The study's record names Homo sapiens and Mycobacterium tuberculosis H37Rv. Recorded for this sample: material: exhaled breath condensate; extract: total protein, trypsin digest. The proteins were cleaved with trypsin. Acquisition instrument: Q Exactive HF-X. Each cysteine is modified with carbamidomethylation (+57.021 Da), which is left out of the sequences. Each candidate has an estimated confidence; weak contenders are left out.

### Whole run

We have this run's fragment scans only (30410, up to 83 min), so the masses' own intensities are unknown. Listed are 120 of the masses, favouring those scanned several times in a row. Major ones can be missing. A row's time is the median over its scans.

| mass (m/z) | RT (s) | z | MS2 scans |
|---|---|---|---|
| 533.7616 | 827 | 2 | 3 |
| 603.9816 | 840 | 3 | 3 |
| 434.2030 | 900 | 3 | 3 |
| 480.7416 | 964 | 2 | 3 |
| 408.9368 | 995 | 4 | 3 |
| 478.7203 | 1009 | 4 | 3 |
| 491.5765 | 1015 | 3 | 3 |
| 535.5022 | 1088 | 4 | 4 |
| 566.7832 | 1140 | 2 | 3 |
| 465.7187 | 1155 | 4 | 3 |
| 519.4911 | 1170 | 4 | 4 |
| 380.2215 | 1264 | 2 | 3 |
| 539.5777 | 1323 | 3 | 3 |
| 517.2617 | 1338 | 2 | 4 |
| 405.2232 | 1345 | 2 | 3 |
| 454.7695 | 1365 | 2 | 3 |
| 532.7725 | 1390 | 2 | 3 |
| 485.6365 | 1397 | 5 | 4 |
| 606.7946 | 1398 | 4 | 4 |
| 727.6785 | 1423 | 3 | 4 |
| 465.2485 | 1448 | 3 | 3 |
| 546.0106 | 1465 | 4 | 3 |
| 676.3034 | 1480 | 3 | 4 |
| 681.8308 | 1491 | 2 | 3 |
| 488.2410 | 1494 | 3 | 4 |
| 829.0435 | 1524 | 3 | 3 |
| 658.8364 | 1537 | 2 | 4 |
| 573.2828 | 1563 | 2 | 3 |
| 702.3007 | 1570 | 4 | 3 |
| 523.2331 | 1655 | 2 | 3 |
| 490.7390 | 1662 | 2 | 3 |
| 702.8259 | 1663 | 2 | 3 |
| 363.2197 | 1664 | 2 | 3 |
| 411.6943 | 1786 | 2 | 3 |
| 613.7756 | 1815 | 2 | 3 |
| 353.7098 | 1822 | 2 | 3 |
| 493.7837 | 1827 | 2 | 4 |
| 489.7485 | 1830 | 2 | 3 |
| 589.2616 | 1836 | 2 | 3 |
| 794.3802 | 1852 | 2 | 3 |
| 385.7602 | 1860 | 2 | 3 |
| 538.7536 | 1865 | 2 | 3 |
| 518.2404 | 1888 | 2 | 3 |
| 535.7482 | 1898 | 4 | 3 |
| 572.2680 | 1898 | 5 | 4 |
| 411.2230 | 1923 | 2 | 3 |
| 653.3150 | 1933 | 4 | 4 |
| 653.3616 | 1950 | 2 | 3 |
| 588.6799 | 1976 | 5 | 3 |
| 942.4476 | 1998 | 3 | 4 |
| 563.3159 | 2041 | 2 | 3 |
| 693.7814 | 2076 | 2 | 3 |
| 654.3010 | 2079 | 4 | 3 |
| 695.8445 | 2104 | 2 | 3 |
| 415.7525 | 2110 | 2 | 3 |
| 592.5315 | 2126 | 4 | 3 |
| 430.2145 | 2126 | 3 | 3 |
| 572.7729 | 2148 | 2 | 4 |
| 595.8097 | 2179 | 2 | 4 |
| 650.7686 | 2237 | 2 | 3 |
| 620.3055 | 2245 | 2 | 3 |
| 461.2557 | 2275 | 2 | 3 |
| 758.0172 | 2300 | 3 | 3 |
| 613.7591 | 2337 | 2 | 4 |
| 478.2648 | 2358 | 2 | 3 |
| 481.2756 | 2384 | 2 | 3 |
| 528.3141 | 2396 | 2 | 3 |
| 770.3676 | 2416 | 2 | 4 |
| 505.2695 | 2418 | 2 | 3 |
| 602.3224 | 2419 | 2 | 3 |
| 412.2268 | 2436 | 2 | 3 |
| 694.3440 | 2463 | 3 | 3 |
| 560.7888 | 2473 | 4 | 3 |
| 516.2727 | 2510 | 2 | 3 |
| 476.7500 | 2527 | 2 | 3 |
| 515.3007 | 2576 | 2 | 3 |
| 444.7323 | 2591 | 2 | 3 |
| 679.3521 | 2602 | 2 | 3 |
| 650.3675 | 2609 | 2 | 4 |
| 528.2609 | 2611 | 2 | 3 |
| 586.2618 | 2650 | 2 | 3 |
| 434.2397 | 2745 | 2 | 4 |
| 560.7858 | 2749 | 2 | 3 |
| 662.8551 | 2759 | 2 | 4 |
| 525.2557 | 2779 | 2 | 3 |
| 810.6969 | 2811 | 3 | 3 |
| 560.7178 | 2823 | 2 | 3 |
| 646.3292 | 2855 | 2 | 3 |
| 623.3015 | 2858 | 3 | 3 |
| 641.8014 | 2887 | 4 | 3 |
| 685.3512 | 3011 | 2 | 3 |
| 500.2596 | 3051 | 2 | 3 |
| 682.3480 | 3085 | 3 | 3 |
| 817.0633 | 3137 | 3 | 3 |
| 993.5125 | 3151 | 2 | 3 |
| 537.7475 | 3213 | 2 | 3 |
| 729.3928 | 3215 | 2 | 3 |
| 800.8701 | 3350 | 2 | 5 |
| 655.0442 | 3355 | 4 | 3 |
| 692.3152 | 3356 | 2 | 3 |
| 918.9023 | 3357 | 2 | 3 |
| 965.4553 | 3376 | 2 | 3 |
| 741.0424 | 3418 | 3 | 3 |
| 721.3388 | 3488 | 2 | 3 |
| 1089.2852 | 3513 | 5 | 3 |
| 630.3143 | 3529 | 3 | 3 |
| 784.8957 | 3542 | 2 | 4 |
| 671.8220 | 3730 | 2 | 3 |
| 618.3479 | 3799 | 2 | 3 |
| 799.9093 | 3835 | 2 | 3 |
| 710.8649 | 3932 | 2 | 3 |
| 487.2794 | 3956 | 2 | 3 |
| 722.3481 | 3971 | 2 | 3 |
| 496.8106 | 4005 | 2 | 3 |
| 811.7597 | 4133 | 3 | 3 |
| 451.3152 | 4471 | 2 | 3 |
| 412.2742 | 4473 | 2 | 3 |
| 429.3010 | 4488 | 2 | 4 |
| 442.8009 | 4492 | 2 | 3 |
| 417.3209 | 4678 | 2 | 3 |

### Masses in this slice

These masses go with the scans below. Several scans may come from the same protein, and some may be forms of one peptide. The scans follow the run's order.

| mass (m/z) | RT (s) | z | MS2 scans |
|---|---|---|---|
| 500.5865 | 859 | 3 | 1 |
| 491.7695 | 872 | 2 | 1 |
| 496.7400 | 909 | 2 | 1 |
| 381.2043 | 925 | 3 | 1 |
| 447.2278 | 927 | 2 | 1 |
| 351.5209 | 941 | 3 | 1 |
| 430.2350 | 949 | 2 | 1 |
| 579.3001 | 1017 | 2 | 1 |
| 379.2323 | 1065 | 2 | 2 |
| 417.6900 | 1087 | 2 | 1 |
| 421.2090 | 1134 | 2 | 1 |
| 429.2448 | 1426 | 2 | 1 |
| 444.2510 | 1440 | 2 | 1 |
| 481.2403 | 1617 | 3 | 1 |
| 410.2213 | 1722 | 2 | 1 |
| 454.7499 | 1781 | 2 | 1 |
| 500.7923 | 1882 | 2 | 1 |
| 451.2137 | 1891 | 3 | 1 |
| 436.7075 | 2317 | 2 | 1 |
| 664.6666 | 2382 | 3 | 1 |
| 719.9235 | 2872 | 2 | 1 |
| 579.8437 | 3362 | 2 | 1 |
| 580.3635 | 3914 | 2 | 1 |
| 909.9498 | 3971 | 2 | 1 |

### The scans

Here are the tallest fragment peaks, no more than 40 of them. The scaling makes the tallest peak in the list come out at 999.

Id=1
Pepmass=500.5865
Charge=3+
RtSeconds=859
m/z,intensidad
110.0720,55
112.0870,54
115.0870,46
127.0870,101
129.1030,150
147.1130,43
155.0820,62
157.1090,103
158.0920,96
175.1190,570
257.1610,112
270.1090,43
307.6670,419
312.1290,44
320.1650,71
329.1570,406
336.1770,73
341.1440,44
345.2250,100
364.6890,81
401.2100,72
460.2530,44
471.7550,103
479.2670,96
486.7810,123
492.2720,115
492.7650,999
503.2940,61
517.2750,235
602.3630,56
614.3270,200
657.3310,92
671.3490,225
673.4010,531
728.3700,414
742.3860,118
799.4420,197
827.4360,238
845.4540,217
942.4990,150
Matched peaks:
- 175.1190: y1
- 307.6670: y6(2+)
- 517.2750: y5
- 671.3490: y7
- 614.3270: y6
- 742.3860: y8
- 257.1610: y2-NH3
- 157.1090: y1-H2O
- 345.2250: y3
- 158.0920: y1-NH3
- 336.1770: y7(2+)
- 112.0870: imm(R-NH3)
- 460.2530: y4
- 341.1440: b3-H2O
- 270.1090: internal PGD
Peptide: DDKKDGVAGPGDAVR
Reliability: 99%

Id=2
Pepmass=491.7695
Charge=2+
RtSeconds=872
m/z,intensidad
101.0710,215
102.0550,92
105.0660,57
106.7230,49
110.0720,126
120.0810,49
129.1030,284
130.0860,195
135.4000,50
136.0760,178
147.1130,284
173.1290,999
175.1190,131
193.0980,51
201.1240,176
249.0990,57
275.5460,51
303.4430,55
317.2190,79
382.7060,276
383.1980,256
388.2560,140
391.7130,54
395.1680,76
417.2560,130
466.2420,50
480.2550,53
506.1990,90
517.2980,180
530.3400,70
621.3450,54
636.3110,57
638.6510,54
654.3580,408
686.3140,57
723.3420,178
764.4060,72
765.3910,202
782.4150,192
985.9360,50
Matched peaks:
- 173.1290: a2
- 654.3580: y6
- 147.1130: y1
- 129.1030: y1-H2O
- 382.7060: y7-H2O(2+)
- 383.1980: y7-NH3(2+)
- 101.0710: imm(Q)
- 765.3910: y7-NH3
- 130.0860: y1-NH3
- 782.4150: y7
- 517.2980: y5
- 723.3420: b7
- 201.1240: b2
- 388.2560: y4
- 110.0720: imm(H)
- 102.0550: imm(E)
- 317.2190: y3
- 395.1680: internal QHE
- 764.4060: y7-H2O
- 391.7130: y7(2+)
- 466.2420: b4
Peptide: SIQHEAGIK
Reliability: 99%

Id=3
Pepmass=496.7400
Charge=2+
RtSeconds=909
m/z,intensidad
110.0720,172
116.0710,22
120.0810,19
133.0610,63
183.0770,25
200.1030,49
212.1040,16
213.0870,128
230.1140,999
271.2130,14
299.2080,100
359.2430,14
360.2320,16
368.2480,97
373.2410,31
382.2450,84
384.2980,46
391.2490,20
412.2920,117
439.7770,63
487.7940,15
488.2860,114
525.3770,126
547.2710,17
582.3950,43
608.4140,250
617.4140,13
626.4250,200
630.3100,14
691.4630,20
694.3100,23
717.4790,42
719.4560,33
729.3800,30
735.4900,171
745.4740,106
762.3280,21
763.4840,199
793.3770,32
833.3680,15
Matched peaks:
- 200.1030: b2
- 793.3770: y7
- 729.3800: y7-CH4SO
- 183.0770: b2-NH3
- 694.3100: y6
- 547.2710: y5
- 630.3100: y6-CH4SO
Peptide: AQVM(ox)GDLDK
Reliability: 90%

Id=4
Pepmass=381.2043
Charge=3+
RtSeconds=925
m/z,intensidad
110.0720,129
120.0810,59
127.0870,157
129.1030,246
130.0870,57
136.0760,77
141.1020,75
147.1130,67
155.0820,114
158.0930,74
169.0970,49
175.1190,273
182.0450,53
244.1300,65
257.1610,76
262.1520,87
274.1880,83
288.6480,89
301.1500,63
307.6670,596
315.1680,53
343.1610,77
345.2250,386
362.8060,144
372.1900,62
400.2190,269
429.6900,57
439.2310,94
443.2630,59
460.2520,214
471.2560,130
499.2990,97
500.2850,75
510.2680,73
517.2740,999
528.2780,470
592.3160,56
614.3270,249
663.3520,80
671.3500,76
Against scan 1, this peptide measures about 358.15 Da lighter. The peaks in common include scan 1's y1, y3, y4, y5, y6, y6(2+) and y7.
Matched peaks:
- 517.2740: y5
- 307.6670: y6(2+)
- 528.2780: b6
- 345.2250: y3
- 175.1190: y1
- 400.2190: b4
- 614.3270: y6
- 460.2520: y4
- 127.0870: internal GP-CO
- 471.2560: b5
- 155.0820: internal GP
- 274.1880: y2
- 343.1610: internal DGVA
- 257.1610: y2-NH3
- 671.3500: y7
- 500.2850: a6
- 158.0930: y1-NH3
- 510.2680: b6-H2O
- 244.1300: b2
- 301.1500: b3
- 443.2630: a5
Peptide: KDGVAGPGDAVR
Reliability: 99%

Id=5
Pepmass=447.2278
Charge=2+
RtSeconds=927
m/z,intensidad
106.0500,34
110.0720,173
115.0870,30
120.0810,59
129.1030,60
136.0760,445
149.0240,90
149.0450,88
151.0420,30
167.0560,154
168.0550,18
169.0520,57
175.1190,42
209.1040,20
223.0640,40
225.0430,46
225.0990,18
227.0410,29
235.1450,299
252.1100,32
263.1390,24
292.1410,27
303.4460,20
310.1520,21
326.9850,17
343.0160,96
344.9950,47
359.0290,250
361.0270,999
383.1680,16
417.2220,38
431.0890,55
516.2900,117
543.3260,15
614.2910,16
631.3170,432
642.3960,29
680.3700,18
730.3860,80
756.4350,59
Matched peaks:
- 136.0760: imm(Y)
- 631.3170: y5
- 235.1450: a2
- 516.2900: y4
- 730.3860: y6
- 175.1190: y1
- 417.2220: y3
- 263.1390: b2
- 614.2910: y5-NH3
Peptide: YVDVNQR
Reliability: 99%

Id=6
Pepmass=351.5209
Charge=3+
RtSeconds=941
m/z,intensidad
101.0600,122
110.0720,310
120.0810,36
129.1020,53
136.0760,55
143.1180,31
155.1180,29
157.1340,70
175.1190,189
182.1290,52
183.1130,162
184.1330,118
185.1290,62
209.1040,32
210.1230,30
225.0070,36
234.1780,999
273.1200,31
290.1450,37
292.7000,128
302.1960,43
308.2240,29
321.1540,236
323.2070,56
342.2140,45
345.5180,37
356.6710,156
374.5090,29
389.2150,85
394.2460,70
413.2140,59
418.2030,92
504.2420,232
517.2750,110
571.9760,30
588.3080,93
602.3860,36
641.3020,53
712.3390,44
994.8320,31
Matched peaks:
- 110.0720: imm(H)
- 321.1540: y5(2+)
- 504.2420: y4
- 175.1190: y1
- 356.6710: y6(2+)
- 389.2150: y3
- 394.2460: b4-H2O
- 413.2140: y7(2+)
- 323.2070: b3-H2O
- 641.3020: y5
- 712.3390: y6
- 290.1450: y2
- 345.5180: p-H2O(3+)
- 273.1200: y2-NH3
- 210.1230: b2-H2O
Peptide: QVLAHDVDR
Reliability: 99%

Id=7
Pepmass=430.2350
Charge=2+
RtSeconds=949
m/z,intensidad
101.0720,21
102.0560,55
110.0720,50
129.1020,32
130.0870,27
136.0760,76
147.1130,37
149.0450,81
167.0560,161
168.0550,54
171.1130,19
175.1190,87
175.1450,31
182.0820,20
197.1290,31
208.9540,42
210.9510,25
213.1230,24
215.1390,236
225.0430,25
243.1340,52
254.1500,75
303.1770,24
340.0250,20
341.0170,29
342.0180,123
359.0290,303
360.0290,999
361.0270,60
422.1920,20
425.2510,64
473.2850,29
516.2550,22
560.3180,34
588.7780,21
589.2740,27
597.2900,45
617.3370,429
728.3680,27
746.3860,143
Matched peaks:
- 617.3370: y6
- 215.1390: a2
- 746.3860: y7
- 175.1190: y1
- 102.0560: imm(E)
- 243.1340: b2
- 560.3180: y5
- 473.2850: y4
- 728.3680: y7-H2O
- 303.1770: y2
- 101.0720: imm(Q)
Peptide: LEGSGLQR
Reliability: 99%

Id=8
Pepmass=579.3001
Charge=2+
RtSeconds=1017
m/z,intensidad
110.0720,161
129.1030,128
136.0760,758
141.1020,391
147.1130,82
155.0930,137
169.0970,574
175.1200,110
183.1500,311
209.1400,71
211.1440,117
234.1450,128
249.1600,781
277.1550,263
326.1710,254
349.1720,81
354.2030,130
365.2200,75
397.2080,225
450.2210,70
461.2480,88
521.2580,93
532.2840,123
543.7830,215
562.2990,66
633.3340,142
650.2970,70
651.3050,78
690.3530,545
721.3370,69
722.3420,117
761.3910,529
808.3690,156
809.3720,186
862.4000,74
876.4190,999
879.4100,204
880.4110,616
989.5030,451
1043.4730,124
Matched peaks:
- 876.4190: y9
- 169.0970: b2
- 690.3530: y7
- 761.3910: y8
- 989.5030: y10
- 141.1020: a2
- 183.1500: internal PI-CO
- 326.1710: internal PID
- 397.2080: b4
- 543.7830: y11(2+)
- 633.3340: y6
- 532.2840: y5
- 211.1440: internal PI
- 175.1200: y1
- 461.2480: y4
Peptide: APIDAGTAASQR
Reliability: 99%
Apparently also in the isolation window: LYASAEATDSK/2 at m/z 578.28, with y1 147.1130, y2 234.1450, b2 277.1550, y3 349.1720, y4 450.2210, y5 521.2580, y6 650.2970, y7 721.3370, y8 808.3690, y9 879.4100

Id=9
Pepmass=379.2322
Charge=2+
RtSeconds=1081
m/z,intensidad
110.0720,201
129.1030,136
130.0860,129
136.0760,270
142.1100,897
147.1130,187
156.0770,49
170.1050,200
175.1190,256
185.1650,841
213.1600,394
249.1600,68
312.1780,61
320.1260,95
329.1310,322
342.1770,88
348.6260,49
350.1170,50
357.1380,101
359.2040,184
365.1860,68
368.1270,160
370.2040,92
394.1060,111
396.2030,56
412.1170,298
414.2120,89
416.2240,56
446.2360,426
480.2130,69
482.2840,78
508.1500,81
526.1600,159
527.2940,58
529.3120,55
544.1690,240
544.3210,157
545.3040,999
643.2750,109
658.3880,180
Matched peaks:
- 545.3040: y5
- 185.1650: a2
- 446.2360: y4
- 213.1600: b2
- 175.1190: y1
- 359.2040: y3
- 658.3880: y6
- 342.1770: y3-NH3
- 527.2940: y5-H2O
Peptide: VLVSPSR
Reliability: 90%

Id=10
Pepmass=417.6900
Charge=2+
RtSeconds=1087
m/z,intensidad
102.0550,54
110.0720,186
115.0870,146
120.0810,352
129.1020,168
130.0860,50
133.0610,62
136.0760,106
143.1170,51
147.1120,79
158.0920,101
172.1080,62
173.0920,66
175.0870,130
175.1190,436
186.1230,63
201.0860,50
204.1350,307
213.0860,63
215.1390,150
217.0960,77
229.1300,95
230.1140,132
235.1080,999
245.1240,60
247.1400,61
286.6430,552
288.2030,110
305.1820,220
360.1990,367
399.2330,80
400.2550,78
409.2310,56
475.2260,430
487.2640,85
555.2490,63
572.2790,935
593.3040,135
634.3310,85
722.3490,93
Matched peaks:
- 235.1080: a2
- 572.2790: y5
- 286.6430: y5(2+)
- 175.1190: y1
- 475.2260: y4
- 360.1990: y3
- 120.0810: imm(F)
- 158.0920: y1-NH3
- 229.1300: y2-NH3
- 555.2490: y5-NH3
- 213.0860: internal PD
Peptide: DFPDNAR
Reliability: 95%

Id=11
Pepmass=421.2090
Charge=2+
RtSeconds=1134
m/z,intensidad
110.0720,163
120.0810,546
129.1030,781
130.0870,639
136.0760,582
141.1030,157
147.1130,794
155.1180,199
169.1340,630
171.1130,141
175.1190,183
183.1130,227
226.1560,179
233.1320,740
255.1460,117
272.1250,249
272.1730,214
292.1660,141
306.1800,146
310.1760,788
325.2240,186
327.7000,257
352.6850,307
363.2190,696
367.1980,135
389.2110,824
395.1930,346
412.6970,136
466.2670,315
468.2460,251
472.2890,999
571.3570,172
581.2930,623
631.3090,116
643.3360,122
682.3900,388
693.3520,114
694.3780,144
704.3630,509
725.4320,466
Matched peaks:
- 389.2110: p-CH4SO(2+)
- 147.1130: y1
- 310.1760: y2
- 129.1030: y1-H2O
- 233.1320: a2
- 130.0870: y1-NH3
- 581.2930: y5
- 136.0760: imm(Y)
- 466.2670: y4
- 468.2460: b5-CH4SO
- 272.1250: internal DGV
- 694.3780: y6
- 292.1660: y2-H2O
- 412.6970: p-NH3(2+)
- 631.3090: b6-CH4SO
Peptide: M(ox)IDGVYK
Reliability: 99%

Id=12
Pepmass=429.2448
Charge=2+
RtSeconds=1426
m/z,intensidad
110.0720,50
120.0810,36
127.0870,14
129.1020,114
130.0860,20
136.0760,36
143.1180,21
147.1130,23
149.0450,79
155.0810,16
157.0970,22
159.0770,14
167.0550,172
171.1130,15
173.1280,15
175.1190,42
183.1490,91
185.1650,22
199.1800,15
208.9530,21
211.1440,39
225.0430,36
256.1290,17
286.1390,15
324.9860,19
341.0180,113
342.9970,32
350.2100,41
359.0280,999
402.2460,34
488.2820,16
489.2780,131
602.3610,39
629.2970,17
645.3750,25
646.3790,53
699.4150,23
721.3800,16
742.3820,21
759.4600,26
Matched peaks:
- 489.2780: y5
- 175.1190: y1
- 350.2100: y7(2+)
- 602.3610: y6
- 402.2460: y4
- 699.4150: y7
- 256.1290: b3
- 159.0770: b2
Peptide: TGPLSAVGR
Reliability: 90%

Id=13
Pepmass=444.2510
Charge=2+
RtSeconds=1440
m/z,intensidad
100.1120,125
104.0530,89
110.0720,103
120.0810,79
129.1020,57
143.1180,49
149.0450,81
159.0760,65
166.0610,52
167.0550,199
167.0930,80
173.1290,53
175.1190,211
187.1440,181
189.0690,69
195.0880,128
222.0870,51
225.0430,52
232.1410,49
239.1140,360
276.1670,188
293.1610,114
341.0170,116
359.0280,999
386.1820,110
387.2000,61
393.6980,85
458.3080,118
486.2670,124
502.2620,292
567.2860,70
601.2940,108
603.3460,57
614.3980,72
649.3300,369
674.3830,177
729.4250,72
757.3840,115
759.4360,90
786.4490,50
Matched peaks:
- 175.1190: y1
- 458.3080: y4
- 729.4250: y7
- 614.3980: y6
- 159.0760: b2
- 786.4490: y8
Peptide: TGN(deam)GVVALR
Reliability: 90%

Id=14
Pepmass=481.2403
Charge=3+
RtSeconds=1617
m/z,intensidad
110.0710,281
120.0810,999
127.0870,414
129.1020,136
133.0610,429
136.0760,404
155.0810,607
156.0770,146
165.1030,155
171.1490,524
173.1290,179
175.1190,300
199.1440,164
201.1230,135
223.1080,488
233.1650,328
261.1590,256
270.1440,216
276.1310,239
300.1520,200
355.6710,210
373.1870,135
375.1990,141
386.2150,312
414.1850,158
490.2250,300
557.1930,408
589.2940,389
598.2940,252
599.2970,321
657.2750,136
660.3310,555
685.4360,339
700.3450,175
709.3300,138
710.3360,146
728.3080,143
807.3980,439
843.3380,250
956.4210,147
Matched peaks:
- 171.1490: a2
- 136.0760: imm(Y)
- 110.0710: imm(H)
- 843.3380: y8
- 199.1440: b2
- 956.4210: y9
- 156.0770: y1
- 728.3080: y7
- 657.2750: y6
Peptide: VVTSVIDAGHSYGH
Reliability: 90%

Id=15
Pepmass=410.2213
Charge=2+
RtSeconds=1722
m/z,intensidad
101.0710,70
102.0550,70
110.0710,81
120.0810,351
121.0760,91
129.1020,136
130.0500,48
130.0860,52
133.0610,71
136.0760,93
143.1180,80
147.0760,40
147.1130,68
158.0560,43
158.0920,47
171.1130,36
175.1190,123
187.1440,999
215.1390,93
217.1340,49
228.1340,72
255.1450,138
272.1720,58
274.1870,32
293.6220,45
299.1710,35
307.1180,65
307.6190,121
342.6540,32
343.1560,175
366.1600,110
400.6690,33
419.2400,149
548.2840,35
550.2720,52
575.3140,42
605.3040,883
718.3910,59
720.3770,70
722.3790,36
Matched peaks:
- 187.1440: a2
- 605.3040: y5
- 120.0810: imm(F)
- 419.2400: y3
- 255.1450: y2-NH3
- 175.1190: y1
- 215.1390: b2
- 143.1180: internal LG-CO
- 102.0550: imm(E)
- 718.3910: y6
- 272.1720: y2
- 158.0920: y1-NH3
- 171.1130: internal LG
- 548.2840: y4
Peptide: TLGEFPR
Reliability: 99%

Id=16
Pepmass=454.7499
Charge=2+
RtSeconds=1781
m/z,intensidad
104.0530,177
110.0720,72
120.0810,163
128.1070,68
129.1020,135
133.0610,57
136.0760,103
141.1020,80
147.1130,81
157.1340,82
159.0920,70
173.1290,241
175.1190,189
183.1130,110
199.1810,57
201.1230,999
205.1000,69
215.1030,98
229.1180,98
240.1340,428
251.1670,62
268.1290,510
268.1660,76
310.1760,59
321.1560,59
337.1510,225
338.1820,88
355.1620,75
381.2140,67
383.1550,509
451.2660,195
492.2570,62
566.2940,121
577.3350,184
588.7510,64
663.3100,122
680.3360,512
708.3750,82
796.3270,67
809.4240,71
Matched peaks:
- 201.1230: b2
- 173.1290: a2
- 577.3350: y5
- 104.0530: imm(M)
- 129.1020: y1-H2O
- 183.1130: b2-H2O
- 136.0760: imm(Y)
- 708.3750: y6
- 147.1130: y1
- 268.1660: internal PVA
- 809.4240: y7
- 381.2140: y3
- 310.1760: y2
Peptide: VTMPVAYK
Reliability: 99%

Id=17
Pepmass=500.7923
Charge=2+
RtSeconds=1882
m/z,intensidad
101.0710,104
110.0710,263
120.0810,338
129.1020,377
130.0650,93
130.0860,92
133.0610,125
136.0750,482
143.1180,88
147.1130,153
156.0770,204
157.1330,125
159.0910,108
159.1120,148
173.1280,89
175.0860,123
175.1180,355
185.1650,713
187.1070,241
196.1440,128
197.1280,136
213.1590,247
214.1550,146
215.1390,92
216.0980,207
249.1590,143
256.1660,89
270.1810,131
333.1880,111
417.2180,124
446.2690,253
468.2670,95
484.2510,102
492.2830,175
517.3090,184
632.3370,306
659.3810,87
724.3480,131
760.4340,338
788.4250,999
Matched peaks:
- 788.4250: y8
- 185.1650: a2
- 175.1180: y1
- 632.3370: y6
- 446.2690: y4
- 213.1590: b2
- 517.3090: y5
- 492.2830: p-NH3(2+)
- 270.1810: b3
Peptide: VIGVDAGTIR
Reliability: 99%

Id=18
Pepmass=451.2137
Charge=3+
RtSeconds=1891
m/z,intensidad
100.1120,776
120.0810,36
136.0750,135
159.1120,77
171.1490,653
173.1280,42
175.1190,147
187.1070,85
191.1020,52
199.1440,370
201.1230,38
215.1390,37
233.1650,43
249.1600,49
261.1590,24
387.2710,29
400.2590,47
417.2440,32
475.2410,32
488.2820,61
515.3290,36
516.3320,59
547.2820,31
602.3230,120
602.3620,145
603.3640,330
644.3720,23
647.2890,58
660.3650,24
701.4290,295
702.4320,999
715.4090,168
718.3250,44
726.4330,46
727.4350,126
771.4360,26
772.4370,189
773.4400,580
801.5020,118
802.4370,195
Matched peaks:
- 175.1190: y1
- 136.0750: imm(Y)
- 647.2890: y5
- 249.1600: a2
- 718.3250: y6
- 475.2410: y3
Peptide: YLEDLAGDYHR
Reliability: 90%
Apparently also in the isolation window: VVVSQLVR/2 at m/z 450.29, with b2 199.1440, y3 387.2710, y4 515.3290, y5 602.3620, y6 701.4290

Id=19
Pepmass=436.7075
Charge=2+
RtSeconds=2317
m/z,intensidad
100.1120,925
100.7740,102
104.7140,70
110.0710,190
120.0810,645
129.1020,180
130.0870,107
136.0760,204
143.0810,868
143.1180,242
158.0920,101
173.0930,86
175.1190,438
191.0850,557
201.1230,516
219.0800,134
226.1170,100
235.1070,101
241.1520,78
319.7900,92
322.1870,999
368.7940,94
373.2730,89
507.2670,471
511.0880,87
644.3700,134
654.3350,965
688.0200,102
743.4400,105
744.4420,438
Matched peaks:
- 322.1870: y2
- 654.3350: y5
- 120.0810: imm(F)
- 191.0850: a2
- 507.2670: y4
- 175.1190: y1
- 219.0800: b2
- 158.0920: y1-NH3
Peptide: M(ox)AFANFR
Reliability: 70%
Other contenders: another sequence or form [30%]

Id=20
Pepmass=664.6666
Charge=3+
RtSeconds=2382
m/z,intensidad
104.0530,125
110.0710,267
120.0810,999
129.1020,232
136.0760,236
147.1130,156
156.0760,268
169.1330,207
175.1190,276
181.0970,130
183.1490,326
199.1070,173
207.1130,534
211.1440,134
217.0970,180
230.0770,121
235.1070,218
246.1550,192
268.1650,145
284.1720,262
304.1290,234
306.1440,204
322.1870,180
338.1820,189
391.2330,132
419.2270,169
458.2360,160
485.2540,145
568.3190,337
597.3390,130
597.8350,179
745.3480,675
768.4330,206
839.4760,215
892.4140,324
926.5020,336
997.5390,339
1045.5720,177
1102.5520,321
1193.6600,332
Matched peaks:
- 120.0810: imm(F)
- 207.1130: a2
- 997.5390: y10
- 568.3190: y5
- 926.5020: y9
- 1193.6600: y12
- 110.0710: imm(H)
- 284.1720: y2
- 304.1290: b3-H2O
- 129.1020: y1-H2O
- 235.1070: b2
- 839.4760: y8
- 768.4330: y7
- 217.0970: b2-H2O
- 597.8350: y12(2+) M+1
- 199.1070: internal TP
- 147.1130: y1
- 268.1650: internal PVA
- 597.3390: y12(2+)
- 181.0970: internal TP-H2O
- 230.0770: internal ND
Peptide: FSSFNDTPVASASIGQVHK
Reliability: 99%

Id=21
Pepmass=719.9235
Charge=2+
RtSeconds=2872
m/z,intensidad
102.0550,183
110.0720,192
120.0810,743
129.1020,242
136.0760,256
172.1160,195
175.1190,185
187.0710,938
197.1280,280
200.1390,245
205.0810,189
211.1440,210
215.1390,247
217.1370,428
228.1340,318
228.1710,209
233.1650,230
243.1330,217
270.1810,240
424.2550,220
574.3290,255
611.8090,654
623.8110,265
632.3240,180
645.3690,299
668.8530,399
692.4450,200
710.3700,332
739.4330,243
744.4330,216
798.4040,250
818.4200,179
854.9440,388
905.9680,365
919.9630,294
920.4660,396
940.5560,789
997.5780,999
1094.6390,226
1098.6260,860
Matched peaks:
- 997.5780: y11
- 1098.6260: y12
- 940.5560: y10
- 228.1340: internal VAG
- 645.3690: y7
- 574.3290: y6
- 129.1020: a2
- 270.1810: b3
- 424.2550: b5-H2O
- 744.4330: y8
- 175.1190: y1
Peptide: VGLATGPVVAGVVGSR
Reliability: 99%

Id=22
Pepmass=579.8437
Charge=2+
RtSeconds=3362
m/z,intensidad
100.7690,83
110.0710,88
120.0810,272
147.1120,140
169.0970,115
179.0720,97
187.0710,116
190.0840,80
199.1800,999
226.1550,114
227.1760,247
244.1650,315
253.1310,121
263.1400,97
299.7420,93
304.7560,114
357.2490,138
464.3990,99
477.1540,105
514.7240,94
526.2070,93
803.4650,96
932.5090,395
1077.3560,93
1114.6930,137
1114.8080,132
Matched peaks:
- 199.1800: a2
- 932.5090: y8
- 244.1650: y2
- 227.1760: b2
- 147.1120: y1
- 357.2490: y3
- 226.1550: y2-H2O
- 803.4650: y7
Peptide: LIEMLTTLPK
Reliability: 99%

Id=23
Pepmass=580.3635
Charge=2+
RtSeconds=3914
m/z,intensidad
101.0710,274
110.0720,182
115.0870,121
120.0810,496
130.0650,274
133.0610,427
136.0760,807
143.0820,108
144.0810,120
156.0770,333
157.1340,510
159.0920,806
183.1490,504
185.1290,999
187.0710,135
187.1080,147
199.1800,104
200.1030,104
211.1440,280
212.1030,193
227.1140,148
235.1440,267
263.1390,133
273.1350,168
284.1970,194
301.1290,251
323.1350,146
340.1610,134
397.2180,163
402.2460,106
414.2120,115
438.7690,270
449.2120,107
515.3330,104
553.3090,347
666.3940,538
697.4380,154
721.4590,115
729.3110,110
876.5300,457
Matched peaks:
- 185.1290: b2
- 666.3940: y7
- 157.1340: a2
- 876.5300: y9
- 553.3090: y6
- 156.0770: y1
- 438.7690: y9(2+)
- 284.1970: b3
- 110.0720: imm(H)
- 397.2180: y4
- 227.1140: y2
Peptide: ALVPILGVGLAH
Reliability: 99%

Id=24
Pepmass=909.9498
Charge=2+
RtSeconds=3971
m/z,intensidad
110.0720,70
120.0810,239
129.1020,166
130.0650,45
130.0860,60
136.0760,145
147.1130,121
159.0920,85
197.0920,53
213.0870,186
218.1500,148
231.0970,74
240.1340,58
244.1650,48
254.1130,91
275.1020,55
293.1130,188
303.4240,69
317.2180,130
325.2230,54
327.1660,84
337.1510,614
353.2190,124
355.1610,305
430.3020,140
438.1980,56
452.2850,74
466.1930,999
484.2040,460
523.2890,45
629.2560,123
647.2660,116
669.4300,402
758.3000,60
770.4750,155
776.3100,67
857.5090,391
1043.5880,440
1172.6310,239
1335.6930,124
Matched peaks:
- 466.1930: b5-H2O
- 337.1510: b4-H2O
- 484.2040: b5
- 1043.5880: y10
- 669.4300: y7
- 857.5090: y9
- 355.1610: b4
- 1172.6310: y11
- 293.1130: internal EY
- 213.0870: internal TE-H2O
- 129.1020: y1-H2O
- 770.4750: y8
- 218.1500: y2
- 136.0760: imm(Y)
- 430.3020: y4
- 317.2180: y3
- 353.2190: internal PAAL
- 1335.6930: y12
- 629.2560: b6-H2O
- 147.1130: y1
- 647.2660: b6
- 254.1130: b3
- 159.0920: imm(W)
- 327.1660: a4
- 452.2850: internal PAALV
- 231.0970: internal TE
- 776.3100: b7
- 130.0860: y1-NH3
- 758.3000: b7-H2O
- 240.1340: internal PAA
- 275.1020: internal EY-H2O
- 197.0920: b2
Peptide: VN(-nh3)GTEYEWSTPAALVAK
Reliability: 75%
Other contenders: another sequence or form [25%]

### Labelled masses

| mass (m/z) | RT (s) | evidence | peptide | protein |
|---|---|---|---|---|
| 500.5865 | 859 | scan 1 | DDKKDGVAGPGDAVR | Possible conserved membrane or secreted protein (O33272) |
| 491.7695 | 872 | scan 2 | SIQHEAGIK | Delta(24)-sterol reductase (O69686) |
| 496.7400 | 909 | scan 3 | AQVM(ox)GDLDK | espE |
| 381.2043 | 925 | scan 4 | KDGVAGPGDAVR | Possible conserved membrane or secreted protein (O33272) |
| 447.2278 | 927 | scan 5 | YVDVNQR | otsA |
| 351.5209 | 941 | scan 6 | QVLAHDVDR | otsA |
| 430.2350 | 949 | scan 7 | LEGSGLQR | TGM1 |
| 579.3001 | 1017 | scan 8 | APIDAGTAASQR | espE |
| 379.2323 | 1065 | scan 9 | VLVSPSR | espG3 |
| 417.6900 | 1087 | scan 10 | DFPDNAR | Possible conserved membrane or secreted protein (O33272) |
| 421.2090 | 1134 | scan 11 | M(ox)IDGVYK | espE |
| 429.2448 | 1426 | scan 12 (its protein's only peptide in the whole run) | TGPLSAVGR | merT (rests on one peptide) |
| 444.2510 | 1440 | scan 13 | TGN(deam)GVVALR | espG3 |
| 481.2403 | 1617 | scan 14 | VVTSVIDAGHSYGH | argS |
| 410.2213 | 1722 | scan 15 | TLGEFPR | argS |
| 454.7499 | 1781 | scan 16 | VTMPVAYK | TGM1 |
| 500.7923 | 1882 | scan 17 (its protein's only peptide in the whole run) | VIGVDAGTIR | Conserved protein (O53329) (rests on one peptide) |
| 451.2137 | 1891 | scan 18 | YLEDLAGDYHR | argS |
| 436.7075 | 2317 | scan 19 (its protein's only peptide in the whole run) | M(ox)AFANFR (uncertain) | STK10, if the peptide is right (rests on one peptide) |
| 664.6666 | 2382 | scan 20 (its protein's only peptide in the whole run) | FSSFNDTPVASASIGQVHK | Probable conserved ATP-binding protein ABC transporter (O53343) (rests on one peptide) |
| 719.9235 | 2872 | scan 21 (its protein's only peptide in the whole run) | VGLATGPVVAGVVGSR | cya (rests on one peptide) |
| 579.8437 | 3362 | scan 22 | LIEMLTTLPK | espE |
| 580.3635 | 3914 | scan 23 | ALVPILGVGLAH | espG3 |
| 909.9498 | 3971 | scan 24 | VN(-nh3)GTEYEWSTPAALVAK (uncertain) | Possible conserved membrane or secreted protein (O33272), if the peptide is right |

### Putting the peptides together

- Scans 1, 4 and 10: 3 peptides of Possible conserved membrane or secreted protein (Rv2969c, O33272). These scans cover residues 48-62 and 169-175 of its 255 residues. Scan 24 may belong here too.
- Scans 3, 8, 11 and 22: 4 peptides of ESX-1 secretion-associated protein EspE (espE, P9WJD3). These scans cover residues 75-83, 109-115, 171-180 and 384-395 of its 402 residues.
- Scans 5 and 6: 2 peptides of Trehalose-6-phosphate synthase (otsA, P9WN11). These scans cover residues 137-143 and 474-482 of its 500 residues.
- Scans 7 and 16: 2 peptides of Protein-glutamine gamma-glutamyltransferase K (TGM1, P22735, Homo sapiens). These scans cover residues 646-653 and 728-735 of its 817 residues.
- Scans 9, 13 and 23: 3 peptides of ESX-3 secretion-associated protein EspG3 (espG3, P9WJC7). These scans cover residues 118-126, 143-154 and 240-246 of its 295 residues.
- Scans 14, 15 and 18: 3 peptides of Arginine--tRNA ligase (argS, P9WFW5). These scans cover residues 101-114, 469-475 and 492-502 of its 550 residues.